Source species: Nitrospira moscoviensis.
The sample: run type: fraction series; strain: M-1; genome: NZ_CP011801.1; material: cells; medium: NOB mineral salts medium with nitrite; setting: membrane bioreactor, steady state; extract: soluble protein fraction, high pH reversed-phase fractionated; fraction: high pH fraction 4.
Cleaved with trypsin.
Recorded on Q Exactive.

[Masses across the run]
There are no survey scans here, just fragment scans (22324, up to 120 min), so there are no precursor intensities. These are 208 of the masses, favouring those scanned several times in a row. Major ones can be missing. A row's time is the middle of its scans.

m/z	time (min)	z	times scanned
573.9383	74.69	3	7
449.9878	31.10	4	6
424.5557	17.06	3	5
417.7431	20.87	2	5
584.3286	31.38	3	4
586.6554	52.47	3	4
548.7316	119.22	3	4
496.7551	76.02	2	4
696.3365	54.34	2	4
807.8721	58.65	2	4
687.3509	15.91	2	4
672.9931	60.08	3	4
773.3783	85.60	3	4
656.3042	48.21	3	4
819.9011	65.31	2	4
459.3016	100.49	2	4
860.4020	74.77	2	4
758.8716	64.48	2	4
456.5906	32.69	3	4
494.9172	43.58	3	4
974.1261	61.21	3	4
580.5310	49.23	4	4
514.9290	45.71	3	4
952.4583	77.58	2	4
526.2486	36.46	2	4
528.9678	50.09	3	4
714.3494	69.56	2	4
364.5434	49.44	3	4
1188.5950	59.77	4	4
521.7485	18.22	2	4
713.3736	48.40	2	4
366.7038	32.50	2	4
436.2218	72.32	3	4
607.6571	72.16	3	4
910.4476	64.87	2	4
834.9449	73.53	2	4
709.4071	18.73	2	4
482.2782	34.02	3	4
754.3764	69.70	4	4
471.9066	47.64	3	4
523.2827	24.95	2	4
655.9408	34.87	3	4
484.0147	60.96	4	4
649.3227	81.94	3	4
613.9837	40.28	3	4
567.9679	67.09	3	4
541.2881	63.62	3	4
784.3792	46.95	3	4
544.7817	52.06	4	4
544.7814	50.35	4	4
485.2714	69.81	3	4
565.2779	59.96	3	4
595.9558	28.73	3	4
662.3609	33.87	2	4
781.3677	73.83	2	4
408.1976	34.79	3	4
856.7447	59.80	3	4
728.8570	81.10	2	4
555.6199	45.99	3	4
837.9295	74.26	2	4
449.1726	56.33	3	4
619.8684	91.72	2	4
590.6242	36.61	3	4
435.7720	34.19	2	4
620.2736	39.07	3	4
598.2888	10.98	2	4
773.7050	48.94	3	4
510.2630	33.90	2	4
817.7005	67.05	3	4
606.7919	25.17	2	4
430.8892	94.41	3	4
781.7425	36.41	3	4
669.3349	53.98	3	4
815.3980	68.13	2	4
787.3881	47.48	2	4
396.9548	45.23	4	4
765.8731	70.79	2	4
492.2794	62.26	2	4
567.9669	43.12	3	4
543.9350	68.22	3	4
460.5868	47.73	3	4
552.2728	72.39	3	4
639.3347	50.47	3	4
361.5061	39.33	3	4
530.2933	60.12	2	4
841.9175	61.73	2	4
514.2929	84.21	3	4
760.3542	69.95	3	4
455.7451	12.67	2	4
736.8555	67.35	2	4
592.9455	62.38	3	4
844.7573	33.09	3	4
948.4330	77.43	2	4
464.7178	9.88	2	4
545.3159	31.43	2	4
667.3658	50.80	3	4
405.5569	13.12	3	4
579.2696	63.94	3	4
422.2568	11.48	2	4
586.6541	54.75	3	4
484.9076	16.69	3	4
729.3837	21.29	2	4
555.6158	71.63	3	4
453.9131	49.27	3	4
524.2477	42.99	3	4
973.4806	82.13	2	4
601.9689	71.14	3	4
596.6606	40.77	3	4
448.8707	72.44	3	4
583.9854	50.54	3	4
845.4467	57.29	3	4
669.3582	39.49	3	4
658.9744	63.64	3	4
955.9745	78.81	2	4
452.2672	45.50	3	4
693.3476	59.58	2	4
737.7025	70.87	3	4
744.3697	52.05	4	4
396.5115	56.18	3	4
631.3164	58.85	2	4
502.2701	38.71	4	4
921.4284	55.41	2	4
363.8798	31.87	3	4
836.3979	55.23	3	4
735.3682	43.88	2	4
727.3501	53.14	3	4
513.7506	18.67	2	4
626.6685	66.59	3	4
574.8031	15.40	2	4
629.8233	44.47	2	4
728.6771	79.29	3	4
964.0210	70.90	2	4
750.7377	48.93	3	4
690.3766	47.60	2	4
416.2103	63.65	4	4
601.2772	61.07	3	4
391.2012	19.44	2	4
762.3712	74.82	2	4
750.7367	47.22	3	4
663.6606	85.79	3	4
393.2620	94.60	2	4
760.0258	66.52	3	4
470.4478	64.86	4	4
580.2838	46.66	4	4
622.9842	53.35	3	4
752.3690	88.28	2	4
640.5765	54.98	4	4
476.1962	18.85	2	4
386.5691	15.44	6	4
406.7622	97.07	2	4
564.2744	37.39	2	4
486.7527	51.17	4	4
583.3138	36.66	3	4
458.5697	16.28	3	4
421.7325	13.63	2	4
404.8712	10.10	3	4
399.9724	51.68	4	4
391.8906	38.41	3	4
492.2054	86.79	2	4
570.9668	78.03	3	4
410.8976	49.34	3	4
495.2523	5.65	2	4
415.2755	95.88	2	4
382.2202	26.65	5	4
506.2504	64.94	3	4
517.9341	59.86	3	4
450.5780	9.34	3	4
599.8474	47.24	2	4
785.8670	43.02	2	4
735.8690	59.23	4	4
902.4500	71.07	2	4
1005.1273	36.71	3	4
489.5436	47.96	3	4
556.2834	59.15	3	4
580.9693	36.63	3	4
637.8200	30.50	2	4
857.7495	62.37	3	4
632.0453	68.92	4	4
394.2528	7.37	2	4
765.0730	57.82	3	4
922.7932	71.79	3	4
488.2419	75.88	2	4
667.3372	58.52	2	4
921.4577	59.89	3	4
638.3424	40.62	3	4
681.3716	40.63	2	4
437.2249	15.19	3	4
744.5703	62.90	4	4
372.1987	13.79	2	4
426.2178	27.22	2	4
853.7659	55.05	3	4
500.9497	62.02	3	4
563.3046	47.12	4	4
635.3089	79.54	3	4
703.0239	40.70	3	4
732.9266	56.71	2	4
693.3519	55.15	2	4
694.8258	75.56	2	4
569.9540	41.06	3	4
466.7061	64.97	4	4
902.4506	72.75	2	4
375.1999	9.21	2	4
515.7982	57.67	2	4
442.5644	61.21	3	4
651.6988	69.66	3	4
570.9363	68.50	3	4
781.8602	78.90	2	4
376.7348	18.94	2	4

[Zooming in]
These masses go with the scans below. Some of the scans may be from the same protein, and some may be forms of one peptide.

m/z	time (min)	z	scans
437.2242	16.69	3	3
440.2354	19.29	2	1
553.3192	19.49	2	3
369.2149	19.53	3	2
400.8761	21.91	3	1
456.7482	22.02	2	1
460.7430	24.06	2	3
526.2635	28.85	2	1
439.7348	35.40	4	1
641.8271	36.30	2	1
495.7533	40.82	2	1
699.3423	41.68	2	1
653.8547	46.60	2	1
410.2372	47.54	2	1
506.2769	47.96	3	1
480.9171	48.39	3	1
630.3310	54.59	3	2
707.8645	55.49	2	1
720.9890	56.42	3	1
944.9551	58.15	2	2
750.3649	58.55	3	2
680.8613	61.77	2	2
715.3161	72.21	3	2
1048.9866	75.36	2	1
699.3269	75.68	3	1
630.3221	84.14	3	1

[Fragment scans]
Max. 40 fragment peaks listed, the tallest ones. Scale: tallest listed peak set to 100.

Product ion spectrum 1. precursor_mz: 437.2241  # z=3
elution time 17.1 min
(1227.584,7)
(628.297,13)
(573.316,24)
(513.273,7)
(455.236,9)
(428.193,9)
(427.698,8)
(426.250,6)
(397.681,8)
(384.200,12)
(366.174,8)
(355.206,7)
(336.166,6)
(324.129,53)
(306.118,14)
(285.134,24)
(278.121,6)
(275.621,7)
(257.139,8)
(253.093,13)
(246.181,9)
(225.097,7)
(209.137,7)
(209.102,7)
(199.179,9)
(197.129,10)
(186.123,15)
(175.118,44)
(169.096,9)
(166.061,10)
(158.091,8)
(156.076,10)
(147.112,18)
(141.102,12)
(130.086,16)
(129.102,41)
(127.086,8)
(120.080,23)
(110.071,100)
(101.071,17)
Peptide call: FHVAQVDSAHAK (confidence 99%)
Ion assignments:
147.11	y1+
355.21	y3+
426.25	y4+
513.27	y5+
257.14	y5++
628.30	y6+
285.13	b2+
384.20	b3+
455.24	b4+
129.10	y1-H2O+
130.09	y1-NH3+
101.07	Imm-Q
110.07	Imm-H
120.08	Imm-F

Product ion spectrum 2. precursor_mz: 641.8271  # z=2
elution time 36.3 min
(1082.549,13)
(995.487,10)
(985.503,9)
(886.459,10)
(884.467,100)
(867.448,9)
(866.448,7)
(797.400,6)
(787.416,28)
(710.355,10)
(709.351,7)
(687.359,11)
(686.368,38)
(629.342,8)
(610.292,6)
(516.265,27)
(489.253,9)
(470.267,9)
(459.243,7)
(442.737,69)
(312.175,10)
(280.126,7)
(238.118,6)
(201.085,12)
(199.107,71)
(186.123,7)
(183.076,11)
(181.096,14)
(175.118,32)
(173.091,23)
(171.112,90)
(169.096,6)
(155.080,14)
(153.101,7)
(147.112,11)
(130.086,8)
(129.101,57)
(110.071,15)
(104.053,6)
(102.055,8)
Peptide call: EAPTPTGLGFHR (confidence 99%)
Ion assignments:
175.12	y1+
312.18	y2+
459.24	y3+
516.27	y4+
629.34	y5+
686.37	y6+
787.42	y7+
884.47	y8+
442.74	y8++
201.09	b2+
867.45	y8-NH3+
183.08	b2-H2O+
280.13	b3-H2O+
102.06	a1+
173.09	a2+
169.10	AP internal
171.11	GL internal
181.10	PT-H2O internal
199.11	PT internal
110.07	Imm-H

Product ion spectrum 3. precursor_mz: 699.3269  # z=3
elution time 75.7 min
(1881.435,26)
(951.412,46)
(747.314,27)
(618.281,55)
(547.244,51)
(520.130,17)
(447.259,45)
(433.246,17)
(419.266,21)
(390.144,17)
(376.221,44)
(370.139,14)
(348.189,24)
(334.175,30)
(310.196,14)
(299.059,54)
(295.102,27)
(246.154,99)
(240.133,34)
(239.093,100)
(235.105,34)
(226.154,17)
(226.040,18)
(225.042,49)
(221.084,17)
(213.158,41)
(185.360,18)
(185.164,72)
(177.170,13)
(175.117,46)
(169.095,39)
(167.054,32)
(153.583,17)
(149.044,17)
Peptide call: VIYAVPAAGGMDGFEAGEDAR (confidence 90%)
Ion assignments:
175.12	y1+
246.15	y2+
547.24	y5+
618.28	y6+
747.31	y7+
951.41	y9+
213.16	b2+
376.22	b3+
447.26	b4+
185.16	a2+
419.27	a4+
169.10	PA internal
235.11	YA internal
240.13	PAA internal
334.18	YAV internal
348.19	IYA internal

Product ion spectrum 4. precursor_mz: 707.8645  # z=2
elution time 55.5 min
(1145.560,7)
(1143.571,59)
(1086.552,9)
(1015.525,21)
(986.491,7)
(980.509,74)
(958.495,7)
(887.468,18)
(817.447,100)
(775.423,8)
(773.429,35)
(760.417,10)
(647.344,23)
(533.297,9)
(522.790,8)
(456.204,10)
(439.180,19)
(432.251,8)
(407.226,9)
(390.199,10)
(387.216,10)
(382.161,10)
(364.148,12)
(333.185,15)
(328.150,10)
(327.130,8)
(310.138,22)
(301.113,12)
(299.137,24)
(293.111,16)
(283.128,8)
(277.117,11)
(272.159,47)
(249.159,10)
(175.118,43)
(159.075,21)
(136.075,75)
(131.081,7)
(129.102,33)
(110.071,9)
Peptide call: TGIYYGLNTVGTR (confidence 99%)
Ion assignments:
175.12	y1+
333.19	y3+
432.25	y4+
533.30	y5+
647.34	y6+
817.45	y8+
980.51	y9+
1143.57	y10+
159.08	b2+
272.16	b3+
131.08	a2+
299.14	YY-CO internal
327.13	YY internal
136.08	Imm-Y

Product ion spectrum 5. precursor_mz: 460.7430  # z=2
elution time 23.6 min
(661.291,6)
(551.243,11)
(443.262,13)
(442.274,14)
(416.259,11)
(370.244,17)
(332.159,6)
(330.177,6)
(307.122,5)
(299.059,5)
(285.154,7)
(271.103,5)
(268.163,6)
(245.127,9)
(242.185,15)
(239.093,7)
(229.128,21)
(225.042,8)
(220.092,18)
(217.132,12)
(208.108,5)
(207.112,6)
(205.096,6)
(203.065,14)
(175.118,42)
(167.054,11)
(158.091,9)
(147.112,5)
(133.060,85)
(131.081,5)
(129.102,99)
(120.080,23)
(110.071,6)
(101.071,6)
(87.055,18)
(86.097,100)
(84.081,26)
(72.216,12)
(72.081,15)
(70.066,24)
Peptide call: IKQPFSSN (confidence 99%)
Ion assignments:
133.06	y1+
220.09	y2+
307.12	y3+
551.24	y5+
242.19	b2+
370.24	b3+
203.07	y2-NH3+
661.29	y6-H2O+
217.13	PF-CO internal
245.13	PF internal
332.16	PFS internal
70.07	Imm-P
84.08	Imm-K-NH3
86.10	Imm-L/I
87.06	Imm-N
101.07	Imm-Q
120.08	Imm-F

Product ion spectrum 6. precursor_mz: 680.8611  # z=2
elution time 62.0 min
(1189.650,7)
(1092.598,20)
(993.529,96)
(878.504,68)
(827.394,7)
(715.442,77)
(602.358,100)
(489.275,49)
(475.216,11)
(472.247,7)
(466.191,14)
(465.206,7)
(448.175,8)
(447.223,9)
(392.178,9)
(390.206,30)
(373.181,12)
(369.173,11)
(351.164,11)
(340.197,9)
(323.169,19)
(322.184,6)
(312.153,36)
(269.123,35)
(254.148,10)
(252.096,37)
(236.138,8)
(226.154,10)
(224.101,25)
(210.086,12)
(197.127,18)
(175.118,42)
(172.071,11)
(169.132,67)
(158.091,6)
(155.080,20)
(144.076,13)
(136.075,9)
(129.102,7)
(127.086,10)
Peptide call: NGPVDYIIVTNR (confidence 99%)
Ion assignments:
175.12	y1+
390.21	y3+
489.28	y4+
602.36	y5+
715.44	y6+
878.50	y7+
993.53	y8+
1092.60	y9+
1189.65	y10+
172.07	b2+
269.12	b3+
158.09	y1-NH3+
373.18	y3-NH3+
472.25	y4-NH3+
252.10	b3-NH3+
351.16	b4-NH3+
465.21	b5-H2O+
466.19	b5-NH3+
144.08	a2+
127.09	GP-CO internal
155.08	GP internal
169.13	PV-CO internal
197.13	PV internal
254.15	GPV internal
312.15	PVD internal
369.17	GPVD internal
392.18	DYI internal
475.22	PVDY internal
136.08	Imm-Y

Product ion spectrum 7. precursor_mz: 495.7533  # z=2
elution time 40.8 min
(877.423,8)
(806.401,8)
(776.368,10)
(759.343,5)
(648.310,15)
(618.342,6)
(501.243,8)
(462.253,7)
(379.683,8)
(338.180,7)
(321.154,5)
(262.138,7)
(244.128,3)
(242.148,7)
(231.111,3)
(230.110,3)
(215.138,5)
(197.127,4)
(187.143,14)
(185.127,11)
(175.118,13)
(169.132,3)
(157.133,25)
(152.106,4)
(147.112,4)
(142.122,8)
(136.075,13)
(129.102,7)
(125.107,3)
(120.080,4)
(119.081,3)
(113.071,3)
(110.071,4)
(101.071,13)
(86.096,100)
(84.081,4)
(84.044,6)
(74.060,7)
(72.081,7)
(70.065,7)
Peptide call: LTQFYYR (confidence 99%)
Ion assignments:
175.12	y1+
338.18	y2+
501.24	y3+
648.31	y4+
776.37	y5+
877.42	y6+
215.14	b2+
321.15	y2-NH3+
759.34	y5-NH3+
197.13	b2-H2O+
187.14	a2+
230.11	TQ internal
74.06	Imm-T
84.04	Imm-Q-NH3
86.10	Imm-L/I
101.07	Imm-Q
120.08	Imm-F
136.08	Imm-Y
Further peaks fit a co-eluting peptide: LAGMGVSIDK/2 at m/z 495.77, with y1+ 147.11, b2+ 185.13, b3+ 242.15, y2+ 262.14, y4+ 462.25, y6+ 618.34, y8+ 806.40

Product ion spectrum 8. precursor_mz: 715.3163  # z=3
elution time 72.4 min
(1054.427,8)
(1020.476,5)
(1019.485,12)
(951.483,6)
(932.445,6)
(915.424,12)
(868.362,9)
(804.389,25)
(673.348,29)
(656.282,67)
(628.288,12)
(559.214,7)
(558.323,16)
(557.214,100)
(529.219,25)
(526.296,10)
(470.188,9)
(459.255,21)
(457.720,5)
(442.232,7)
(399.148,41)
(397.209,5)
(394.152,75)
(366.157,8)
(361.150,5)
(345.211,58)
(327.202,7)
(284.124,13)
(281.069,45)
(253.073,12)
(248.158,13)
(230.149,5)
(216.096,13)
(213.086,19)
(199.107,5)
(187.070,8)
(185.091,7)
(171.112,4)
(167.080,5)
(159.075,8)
Peptide call: C(+39.99)HLYVPDADASQMDVNPTK (confidence 75%)
Ion assignments:
248.16	y2+
345.21	y3+
459.26	y4+
558.32	y5+
673.35	y6+
804.39	y7+
932.45	y8+
1019.49	y9+
281.07	b2+
394.15	b3+
557.21	b4+
656.28	b5+
868.36	b7+
1054.43	b9+
230.15	y2-H2O+
327.20	y3-H2O+
442.23	y4-NH3+
915.42	y8-NH3+
457.72	y8-H2O++
253.07	a2+
366.16	a3+
529.22	a4+
628.29	a5+
159.08	AS internal
171.11	PT-CO internal
185.09	PD-CO internal
187.07	DA internal
199.11	PT internal
213.09	PD internal
216.10	SQ internal
284.12	PDA internal
399.15	PDAD internal
470.19	PDADA internal

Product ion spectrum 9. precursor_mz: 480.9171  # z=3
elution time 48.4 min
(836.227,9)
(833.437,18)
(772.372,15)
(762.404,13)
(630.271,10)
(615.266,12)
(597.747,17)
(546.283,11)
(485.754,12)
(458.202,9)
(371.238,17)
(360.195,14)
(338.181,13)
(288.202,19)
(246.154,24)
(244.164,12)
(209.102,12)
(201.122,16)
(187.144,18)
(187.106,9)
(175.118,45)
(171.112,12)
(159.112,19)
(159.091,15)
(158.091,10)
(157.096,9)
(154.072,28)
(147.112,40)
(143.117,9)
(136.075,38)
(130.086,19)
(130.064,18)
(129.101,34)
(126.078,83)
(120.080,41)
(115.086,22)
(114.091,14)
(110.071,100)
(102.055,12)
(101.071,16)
Peptide call: IDELHAAGWTTVK (confidence 90%)
Ion assignments:
147.11	y1+
762.40	y7+
833.44	y8+
485.75	y9++
129.10	y1-H2O+
130.09	y1-NH3+
201.12	a2+
102.06	Imm-E
110.07	Imm-H
159.09	Imm-W

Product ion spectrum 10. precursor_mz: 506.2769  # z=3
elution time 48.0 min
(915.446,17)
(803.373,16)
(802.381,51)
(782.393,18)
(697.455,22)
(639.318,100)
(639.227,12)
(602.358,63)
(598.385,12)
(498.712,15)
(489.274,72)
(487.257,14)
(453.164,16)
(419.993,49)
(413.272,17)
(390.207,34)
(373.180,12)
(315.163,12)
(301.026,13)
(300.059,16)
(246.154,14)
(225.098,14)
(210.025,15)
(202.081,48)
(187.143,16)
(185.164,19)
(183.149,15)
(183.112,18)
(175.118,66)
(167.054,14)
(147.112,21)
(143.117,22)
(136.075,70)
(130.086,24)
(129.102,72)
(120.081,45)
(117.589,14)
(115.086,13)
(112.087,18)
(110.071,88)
Against scan 6, this peptide measures about 156.10 Da heavier. Shared peaks include that scan's y1+, y3+, y4+ and y5+.
Peptide call: RNGPVDYIIVTNR (confidence 99%)
Ion assignments:
175.12	y1+
390.21	y3+
489.27	y4+
602.36	y5+
639.32	b6+
802.38	b7+
373.18	y3-NH3+
315.16	VTN internal
112.09	Imm-R-NH3
136.08	Imm-Y

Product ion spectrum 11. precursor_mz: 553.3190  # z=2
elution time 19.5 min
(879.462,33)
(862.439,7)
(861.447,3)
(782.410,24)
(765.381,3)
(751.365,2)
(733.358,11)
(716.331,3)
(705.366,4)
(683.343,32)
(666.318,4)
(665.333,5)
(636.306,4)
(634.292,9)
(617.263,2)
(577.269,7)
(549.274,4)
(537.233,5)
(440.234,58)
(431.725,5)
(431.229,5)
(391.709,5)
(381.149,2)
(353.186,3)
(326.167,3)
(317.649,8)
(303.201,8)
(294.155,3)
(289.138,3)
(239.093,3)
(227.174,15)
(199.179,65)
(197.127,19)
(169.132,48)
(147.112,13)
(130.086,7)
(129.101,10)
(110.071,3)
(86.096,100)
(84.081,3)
Peptide call: ILPVENHGVK (confidence 99%)
Ion assignments:
147.11	y1+
303.20	y3+
683.34	y6+
782.41	y7+
391.71	y7++
879.46	y8+
440.23	y8++
227.17	b2+
129.10	y1-H2O+
130.09	y1-NH3+
665.33	y6-H2O+
666.32	y6-NH3+
765.38	y7-NH3+
861.45	y8-H2O+
862.44	y8-NH3+
431.23	y8-H2O++
431.73	y8-NH3++
199.18	a2+
169.13	PV-CO internal
197.13	PV internal
294.16	HGV internal
326.17	PVE internal
381.15	ENH internal
577.27	PVENH internal
634.29	PVENHG internal
84.08	Imm-K-NH3
86.10	Imm-L/I
110.07	Imm-H

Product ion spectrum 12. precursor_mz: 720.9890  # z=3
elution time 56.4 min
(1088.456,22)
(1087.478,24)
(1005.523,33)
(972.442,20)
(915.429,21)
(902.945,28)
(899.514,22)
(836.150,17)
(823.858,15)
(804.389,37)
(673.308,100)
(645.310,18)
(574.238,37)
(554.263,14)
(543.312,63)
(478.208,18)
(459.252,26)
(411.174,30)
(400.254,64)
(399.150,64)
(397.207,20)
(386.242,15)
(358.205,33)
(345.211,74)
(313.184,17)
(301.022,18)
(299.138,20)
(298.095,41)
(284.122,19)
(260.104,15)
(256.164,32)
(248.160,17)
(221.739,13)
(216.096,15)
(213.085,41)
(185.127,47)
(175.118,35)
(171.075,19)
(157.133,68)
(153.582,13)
Peptide call: C(+57.02)HLYVPDADASQMDVNPTK (confidence 90%)
Ion assignments:
248.16	y2+
345.21	y3+
459.25	y4+
804.39	y7+
298.10	b2+
411.17	b3+
574.24	b4+
673.31	b5+
915.43	y8-NH3+
645.31	a5+
284.12	PDA internal
399.15	PDAD internal

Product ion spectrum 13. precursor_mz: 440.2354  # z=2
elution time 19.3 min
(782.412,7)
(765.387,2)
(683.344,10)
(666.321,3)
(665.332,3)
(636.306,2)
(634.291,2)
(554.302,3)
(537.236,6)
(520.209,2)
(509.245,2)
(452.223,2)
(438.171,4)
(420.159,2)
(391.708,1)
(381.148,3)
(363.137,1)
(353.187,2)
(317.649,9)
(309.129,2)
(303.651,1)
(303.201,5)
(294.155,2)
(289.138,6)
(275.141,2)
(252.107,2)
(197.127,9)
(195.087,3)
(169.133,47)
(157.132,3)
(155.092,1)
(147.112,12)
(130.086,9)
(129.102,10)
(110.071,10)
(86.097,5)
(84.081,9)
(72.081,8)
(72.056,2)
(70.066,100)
Against scan 11, the neutral mass is about 226.17 Da lighter. Shared peaks include scan 11's y1+, y3+, y6+, y7+ and y7++.
Peptide call: PVENHGVK (confidence 99%)
Ion assignments:
147.11	y1+
303.20	y3+
554.30	y5+
683.34	y6+
782.41	y7+
391.71	y7++
197.13	b2+
289.14	b5++
634.29	b6+
317.65	b6++
129.10	y1-H2O+
130.09	y1-NH3+
665.33	y6-H2O+
666.32	y6-NH3+
765.39	y7-NH3+
169.13	a2+
195.09	HG internal
252.11	NH internal
294.16	HGV internal
309.13	NHG internal
363.14	ENH-H2O internal
381.15	ENH internal
438.17	ENHG internal
70.07	Imm-P
72.08	Imm-V
84.08	Imm-K-NH3
110.07	Imm-H

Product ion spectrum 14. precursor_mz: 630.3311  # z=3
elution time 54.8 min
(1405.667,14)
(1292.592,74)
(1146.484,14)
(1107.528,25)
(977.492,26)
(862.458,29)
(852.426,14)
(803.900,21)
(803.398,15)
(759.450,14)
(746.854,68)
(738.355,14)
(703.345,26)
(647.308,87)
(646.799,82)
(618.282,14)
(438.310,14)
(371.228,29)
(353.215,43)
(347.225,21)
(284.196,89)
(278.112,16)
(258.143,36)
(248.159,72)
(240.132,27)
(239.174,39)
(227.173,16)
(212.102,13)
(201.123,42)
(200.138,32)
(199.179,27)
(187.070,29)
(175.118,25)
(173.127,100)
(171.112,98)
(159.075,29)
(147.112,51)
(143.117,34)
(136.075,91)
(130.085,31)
Peptide call: IGLLSIGEEDSKGNEVTK (confidence 99%)
Ion assignments:
147.11	y1+
248.16	y2+
347.23	y3+
862.46	y8+
977.49	y9+
618.28	y11++
1292.59	y12+
646.80	y12++
1405.67	y13+
703.35	y13++
746.85	y14++
803.40	y15++
171.11	b2+
284.20	b3+
130.09	y1-NH3+
143.12	a2+
159.08	GE-CO internal
173.13	LS-CO internal
187.07	GE internal
199.18	LL-CO internal
201.12	LS internal
227.17	LL internal
240.13	SIG-H2O internal
258.14	SIG internal
371.23	GLLS internal
803.90	y15++ isotope

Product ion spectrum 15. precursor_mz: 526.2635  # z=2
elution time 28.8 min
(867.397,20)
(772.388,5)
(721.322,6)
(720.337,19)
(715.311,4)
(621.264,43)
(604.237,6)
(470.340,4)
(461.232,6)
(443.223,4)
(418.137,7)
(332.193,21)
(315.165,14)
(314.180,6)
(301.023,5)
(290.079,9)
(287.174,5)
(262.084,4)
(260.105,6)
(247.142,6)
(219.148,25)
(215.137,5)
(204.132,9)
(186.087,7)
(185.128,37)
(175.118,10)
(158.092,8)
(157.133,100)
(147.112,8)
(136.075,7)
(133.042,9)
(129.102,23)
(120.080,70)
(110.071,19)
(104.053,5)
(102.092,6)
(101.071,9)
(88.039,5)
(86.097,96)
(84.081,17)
Peptide call: AIFVC(+57.02)EQGK (confidence 99%)
Ion assignments:
147.11	y1+
204.13	y2+
461.23	y4+
621.26	y5+
867.40	y7+
185.13	b2+
332.19	b3+
720.34	b6+
129.10	y1-H2O+
315.17	y3-NH3+
443.22	y4-H2O+
604.24	y5-NH3+
314.18	b3-H2O+
157.13	a2+
158.09	QG-CO internal
186.09	QG internal
219.15	FV-CO internal
247.14	FV internal
260.11	VC(+57.02) internal
262.08	C(+57.02)E-CO internal
290.08	C(+57.02)E internal
418.14	C(+57.02)EQ internal
84.08	Imm-K-NH3
86.10	Imm-L/I
101.07	Imm-Q
120.08	Imm-F
133.04	Imm-C(cam)

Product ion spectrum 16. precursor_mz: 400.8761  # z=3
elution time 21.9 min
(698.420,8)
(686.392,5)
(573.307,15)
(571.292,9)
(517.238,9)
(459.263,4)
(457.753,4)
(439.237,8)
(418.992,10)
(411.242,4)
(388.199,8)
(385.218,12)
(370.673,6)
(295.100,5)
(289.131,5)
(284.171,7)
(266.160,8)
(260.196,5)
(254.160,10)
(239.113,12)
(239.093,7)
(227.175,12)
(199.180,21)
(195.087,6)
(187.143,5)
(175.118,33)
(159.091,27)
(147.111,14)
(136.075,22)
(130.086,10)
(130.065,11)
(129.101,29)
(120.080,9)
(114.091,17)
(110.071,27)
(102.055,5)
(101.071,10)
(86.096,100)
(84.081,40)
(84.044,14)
Peptide call: C(+57.02)KVEIWTHK (confidence 99%)
Ion assignments:
147.11	y1+
284.17	y2+
385.22	y3+
571.29	y4+
289.13	b2+
388.20	b3+
517.24	b4+
129.10	y1-H2O+
130.09	y1-NH3+
266.16	y2-H2O+
84.04	Imm-E-H2O
84.08	Imm-K-NH3
86.10	Imm-L/I
102.06	Imm-E
110.07	Imm-H
159.09	Imm-W

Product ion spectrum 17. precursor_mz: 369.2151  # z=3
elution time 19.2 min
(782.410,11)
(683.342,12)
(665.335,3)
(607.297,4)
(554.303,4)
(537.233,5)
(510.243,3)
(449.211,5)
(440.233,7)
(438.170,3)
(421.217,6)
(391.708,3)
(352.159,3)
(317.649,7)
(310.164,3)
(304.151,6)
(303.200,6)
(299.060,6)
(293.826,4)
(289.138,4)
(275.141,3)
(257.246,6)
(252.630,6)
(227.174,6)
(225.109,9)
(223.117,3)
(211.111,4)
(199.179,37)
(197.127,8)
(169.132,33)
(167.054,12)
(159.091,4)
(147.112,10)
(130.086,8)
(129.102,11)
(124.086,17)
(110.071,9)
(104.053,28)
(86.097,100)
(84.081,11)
Same neutral mass as scan 11, in a different charge state and at about the same time. Recurring here: scan 11's b2+, y1+, y3+, y6+, y7+, y7++ and y8++.
Peptide call: ILPVENHGVK (confidence 99%)
Ion assignments:
147.11	y1+
303.20	y3+
554.30	y5+
683.34	y6+
782.41	y7+
391.71	y7++
440.23	y8++
293.83	y8+++
227.17	b2+
129.10	y1-H2O+
130.09	y1-NH3+
665.34	y6-H2O+
199.18	a2+
169.13	PV-CO internal
197.13	PV internal
438.17	ENHG internal
84.08	Imm-K-NH3
86.10	Imm-L/I
110.07	Imm-H

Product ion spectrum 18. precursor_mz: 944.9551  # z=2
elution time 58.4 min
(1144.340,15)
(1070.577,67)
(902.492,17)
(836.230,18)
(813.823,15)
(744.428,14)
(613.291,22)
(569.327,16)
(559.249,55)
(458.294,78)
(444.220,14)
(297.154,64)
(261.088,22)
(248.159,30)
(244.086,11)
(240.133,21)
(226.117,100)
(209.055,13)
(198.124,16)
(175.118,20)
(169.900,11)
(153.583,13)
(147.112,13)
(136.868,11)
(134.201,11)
Peptide call: MEPQAFDPAASSAQPLTK (confidence 90%)
Ion assignments:
147.11	y1+
248.16	y2+
458.29	y4+
744.43	y7+
902.49	y9+
1070.58	y11+
261.09	b2+
569.33	y5-NH3+
240.13	PAA internal
297.15	PQA internal
444.22	PQAF internal
559.25	PQAFD internal

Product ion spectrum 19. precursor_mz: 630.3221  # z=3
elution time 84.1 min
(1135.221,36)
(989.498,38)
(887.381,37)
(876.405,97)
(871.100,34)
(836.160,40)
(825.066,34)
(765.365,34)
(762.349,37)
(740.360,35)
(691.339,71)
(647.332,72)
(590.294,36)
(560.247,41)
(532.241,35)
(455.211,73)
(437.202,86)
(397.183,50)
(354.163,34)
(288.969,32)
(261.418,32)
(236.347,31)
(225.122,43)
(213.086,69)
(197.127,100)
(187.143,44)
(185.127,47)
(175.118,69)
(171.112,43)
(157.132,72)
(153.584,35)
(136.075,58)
Peptide call: ALGAFEPTLINDTELER (confidence 90%)
Ion assignments:
175.12	y1+
647.33	y5+
762.35	y6+
876.41	y7+
989.50	y8+
185.13	b2+
157.13	a2+

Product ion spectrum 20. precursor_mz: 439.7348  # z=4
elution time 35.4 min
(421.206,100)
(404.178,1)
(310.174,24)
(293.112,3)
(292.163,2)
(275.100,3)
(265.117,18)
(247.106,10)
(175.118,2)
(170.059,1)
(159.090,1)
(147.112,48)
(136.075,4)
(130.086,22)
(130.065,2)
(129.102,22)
Peptide call: HHVVADLASQNAAAPVR (confidence 60%)
Ion assignments:
175.12	y1+

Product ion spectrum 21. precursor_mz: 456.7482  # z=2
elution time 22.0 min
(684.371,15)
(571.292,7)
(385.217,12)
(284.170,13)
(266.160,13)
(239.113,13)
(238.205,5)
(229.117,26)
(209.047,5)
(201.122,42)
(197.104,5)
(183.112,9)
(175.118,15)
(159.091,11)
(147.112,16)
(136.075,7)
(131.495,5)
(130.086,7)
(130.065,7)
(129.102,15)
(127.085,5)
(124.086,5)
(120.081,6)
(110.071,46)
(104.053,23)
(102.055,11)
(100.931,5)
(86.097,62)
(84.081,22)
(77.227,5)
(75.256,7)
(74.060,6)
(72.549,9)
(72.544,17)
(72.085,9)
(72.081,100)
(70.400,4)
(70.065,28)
Compared with scan 16, this peptide measures about 288.12 Da lighter. Shared peaks include scan 16's y1+, y2+, y3+ and y4+. Moved by the same mass: that scan's b4+ to 229.12 (b2+ here).
Peptide call: VEIWTHK (confidence 99%)
Ion assignments:
147.11	y1+
284.17	y2+
385.22	y3+
571.29	y4+
684.37	y5+
229.12	b2+
129.10	y1-H2O+
130.09	y1-NH3+
266.16	y2-H2O+
201.12	a2+
239.11	TH internal
72.08	Imm-V
74.06	Imm-T
84.08	Imm-K-NH3
86.10	Imm-L/I
102.06	Imm-E
110.07	Imm-H
159.09	Imm-W

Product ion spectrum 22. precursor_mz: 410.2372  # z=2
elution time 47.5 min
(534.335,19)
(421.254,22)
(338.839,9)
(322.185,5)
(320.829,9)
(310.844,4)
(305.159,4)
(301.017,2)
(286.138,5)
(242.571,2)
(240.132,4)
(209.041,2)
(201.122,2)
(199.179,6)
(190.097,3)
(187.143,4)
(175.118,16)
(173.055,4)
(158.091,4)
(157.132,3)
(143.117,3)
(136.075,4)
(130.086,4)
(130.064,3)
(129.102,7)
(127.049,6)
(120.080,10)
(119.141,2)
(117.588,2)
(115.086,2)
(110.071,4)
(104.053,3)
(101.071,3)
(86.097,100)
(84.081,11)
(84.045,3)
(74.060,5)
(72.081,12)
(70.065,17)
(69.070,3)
Peptide call: GDIIVFR (confidence 99%)
Ion assignments:
175.12	y1+
322.19	y2+
421.25	y3+
534.34	y4+
173.06	b2+
286.14	b3+
158.09	y1-NH3+
305.16	y2-NH3+
72.08	Imm-V
86.10	Imm-L/I
120.08	Imm-F

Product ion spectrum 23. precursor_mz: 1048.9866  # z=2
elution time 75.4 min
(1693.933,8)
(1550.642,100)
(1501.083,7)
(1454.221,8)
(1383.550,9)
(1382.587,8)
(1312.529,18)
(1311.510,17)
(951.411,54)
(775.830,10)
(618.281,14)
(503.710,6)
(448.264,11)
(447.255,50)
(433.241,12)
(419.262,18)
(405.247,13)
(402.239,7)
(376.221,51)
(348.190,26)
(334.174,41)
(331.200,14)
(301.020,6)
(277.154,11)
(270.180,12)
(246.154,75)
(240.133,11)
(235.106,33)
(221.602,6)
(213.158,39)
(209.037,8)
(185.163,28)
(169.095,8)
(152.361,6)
Peptide call: VIYAVPAAGGMDGFEAGEDAR with an M+1 precursor (confidence 90%)
Ion assignments:
246.15	y2+
618.28	y6+
951.41	y9+
1311.51	y13+
1550.64	y16+
775.83	y16++
213.16	b2+
376.22	b3+
447.26	b4+
185.16	a2+
419.26	a4+
169.10	PA internal
235.11	YA internal
240.13	PAA internal
277.15	IY internal
334.17	YAV internal
348.19	IYA internal

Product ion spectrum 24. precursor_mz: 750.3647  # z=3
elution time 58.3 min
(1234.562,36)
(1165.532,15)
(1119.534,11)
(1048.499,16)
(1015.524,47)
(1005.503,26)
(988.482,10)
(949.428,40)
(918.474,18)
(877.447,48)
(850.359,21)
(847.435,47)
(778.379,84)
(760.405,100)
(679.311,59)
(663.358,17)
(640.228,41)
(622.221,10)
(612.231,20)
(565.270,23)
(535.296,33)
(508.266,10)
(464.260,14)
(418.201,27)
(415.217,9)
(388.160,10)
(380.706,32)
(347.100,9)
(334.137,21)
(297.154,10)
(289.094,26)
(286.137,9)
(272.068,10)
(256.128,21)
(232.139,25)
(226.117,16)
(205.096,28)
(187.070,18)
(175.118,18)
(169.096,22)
Peptide call: DGGDTGHPIVVADPASPQAAAFR (confidence 99%)
Ion assignments:
175.12	y1+
464.26	y4+
535.30	y5+
663.36	y6+
760.41	y7+
380.71	y7++
847.44	y8+
918.47	y9+
1015.52	y10+
508.27	y10++
640.23	b7+
850.36	b9+
949.43	b10+
1048.50	b11+
1119.53	b12+
1234.56	b13+
415.22	y8-H2O++
622.22	b7-H2O+
612.23	a7+
169.10	PA internal
187.07	AD internal
226.12	PQ internal
256.13	PAS internal
286.14	VAD internal
297.15	PQA internal

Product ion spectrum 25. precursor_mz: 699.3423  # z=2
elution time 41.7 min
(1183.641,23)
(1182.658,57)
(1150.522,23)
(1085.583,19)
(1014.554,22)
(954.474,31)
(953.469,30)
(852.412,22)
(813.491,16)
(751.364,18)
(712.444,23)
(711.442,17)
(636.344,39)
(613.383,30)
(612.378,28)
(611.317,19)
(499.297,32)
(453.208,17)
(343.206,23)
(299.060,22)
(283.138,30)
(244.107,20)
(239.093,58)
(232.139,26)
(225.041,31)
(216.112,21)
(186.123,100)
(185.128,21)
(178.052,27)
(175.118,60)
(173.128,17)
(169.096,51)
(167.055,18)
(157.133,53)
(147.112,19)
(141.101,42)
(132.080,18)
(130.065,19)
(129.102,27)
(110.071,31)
Peptide call: GWSINTQGHLER (confidence 90%)
Ion assignments:
175.12	y1+
611.32	y5+
954.47	y8+
244.11	b2+
216.11	a2+
110.07	Imm-H

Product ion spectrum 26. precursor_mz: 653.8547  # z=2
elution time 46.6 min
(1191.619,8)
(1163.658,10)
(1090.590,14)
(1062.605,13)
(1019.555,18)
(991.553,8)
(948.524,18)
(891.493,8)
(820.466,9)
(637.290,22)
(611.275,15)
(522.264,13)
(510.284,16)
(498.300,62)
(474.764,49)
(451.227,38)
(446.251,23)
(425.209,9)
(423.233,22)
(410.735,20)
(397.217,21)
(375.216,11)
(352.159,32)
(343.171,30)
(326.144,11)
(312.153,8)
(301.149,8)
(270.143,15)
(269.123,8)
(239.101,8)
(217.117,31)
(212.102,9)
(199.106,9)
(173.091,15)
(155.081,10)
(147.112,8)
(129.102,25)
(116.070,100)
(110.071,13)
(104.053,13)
Peptide call: LRLDPGPAAGAATP (confidence 99%)
Ion assignments:
116.07	y1+
217.12	y2+
498.30	b4+
375.22	b7++
820.47	b8+
410.74	b8++
891.49	b9+
446.25	b9++
948.52	b10+
474.76	b10++
1019.56	b11+
510.28	b11++
1090.59	b12+
199.11	y2-H2O+
270.14	y3-H2O+
1062.61	a12+
155.08	PG internal
173.09	AT internal
301.15	GAAT internal
451.23	PGPAAG internal

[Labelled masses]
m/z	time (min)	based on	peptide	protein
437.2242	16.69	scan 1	FHVAQVDSAHAK	FlgO domain-containing protein (A0A0K2G9I6)
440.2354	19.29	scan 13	PVENHGVK	mrp
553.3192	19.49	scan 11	ILPVENHGVK	mrp
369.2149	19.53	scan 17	ILPVENHGVK	mrp
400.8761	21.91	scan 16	C(+57.02)KVEIWTHK	Putative pterin-4-alpha-carbinolamine dehydratase (A0A0K2G692)
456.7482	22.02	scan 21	VEIWTHK	Putative pterin-4-alpha-carbinolamine dehydratase (A0A0K2G692)
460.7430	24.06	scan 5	IKQPFSSN	mrp
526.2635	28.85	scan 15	AIFVC(+57.02)EQGK	glmM
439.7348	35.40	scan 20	HHVVADLASQNAAAPVR (uncertain)	DUF5666 domain-containing protein (A0A0K2GJD1), if the peptide is right
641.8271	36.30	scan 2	EAPTPTGLGFHR	FlgO domain-containing protein (A0A0K2G9I6)
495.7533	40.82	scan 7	LTQFYYR	Uncharacterized protein (A0A0K2GAB3)
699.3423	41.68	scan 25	GWSINTQGHLER	Putative pterin-4-alpha-carbinolamine dehydratase (A0A0K2G692)
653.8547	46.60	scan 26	LRLDPGPAAGAATP	FlgO domain-containing protein (A0A0K2G9I6)
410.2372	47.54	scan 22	GDIIVFR	lepB
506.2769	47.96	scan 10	RNGPVDYIIVTNR	Metallo-beta-lactamase domain-containing protein (A0A0K2GAX6)
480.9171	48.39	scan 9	IDELHAAGWTTVK	Uncharacterized protein (A0A0K2GAB3)
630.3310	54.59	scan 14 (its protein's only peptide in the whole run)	IGLLSIGEEDSKGNEVTK	plsX (rests on one peptide)
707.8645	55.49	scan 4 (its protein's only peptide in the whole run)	TGIYYGLNTVGTR	PqqD family protein (A0A0K2GDB8) (rests on one peptide)
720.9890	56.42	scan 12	C(+57.02)HLYVPDADASQMDVNPTK	Metallo-beta-lactamase domain-containing protein (A0A0K2GAX6)
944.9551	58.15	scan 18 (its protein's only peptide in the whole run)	MEPQAFDPAASSAQPLTK	yfnA (rests on one peptide)
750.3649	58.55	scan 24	DGGDTGHPIVVADPASPQAAAFR	mrp
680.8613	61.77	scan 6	NGPVDYIIVTNR	Metallo-beta-lactamase domain-containing protein (A0A0K2GAX6)
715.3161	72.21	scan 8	C(+39.99)HLYVPDADASQMDVNPTK (uncertain)	Metallo-beta-lactamase domain-containing protein (A0A0K2GAX6), if the peptide is right
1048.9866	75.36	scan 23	VIYAVPAAGGMDGFEAGEDAR with an M+1 precursor	Uncharacterized protein (A0A0K2GAB3)
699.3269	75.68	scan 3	VIYAVPAAGGMDGFEAGEDAR	Uncharacterized protein (A0A0K2GAB3)
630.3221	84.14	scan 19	ALGAFEPTLINDTELER	Putative Outer membrane efflux protein (A0A0K2GI97)

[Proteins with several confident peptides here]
- Scans 1, 2 and 26: 3 peptides of FlgO domain-containing protein (NITMOv2_1088, A0A0K2G9I6). These scans cover residues 101-112, 186-197 and 309-322 of its 322 residues.
- Scans 3, 7, 9 and 23: 3 peptides of Uncharacterized protein (NITMOv2_1458, A0A0K2GAB3). These scans cover residues 172-199 and 226-238 of its 287 residues.
- Scans 5, 11, 13, 17 and 24: 4 peptides of Iron-sulfur cluster carrier protein (mrp, A0A0K2GD16). These scans cover residues 84-93, 235-257 and 283-290 of its 290 residues.
- Scans 6, 10 and 12: 3 peptides of Metallo-beta-lactamase domain-containing protein (NITMOv2_1319, A0A0K2GAX6). These scans cover residues 51-63 and 78-96 of its 198 residues. Scan 8 may belong here too.
- Scans 16, 21 and 25: 3 peptides of Putative pterin-4-alpha-carbinolamine dehydratase (NITMOv2_0037, A0A0K2G692). These scans cover residues 33-44 and 81-89 of its 116 residues.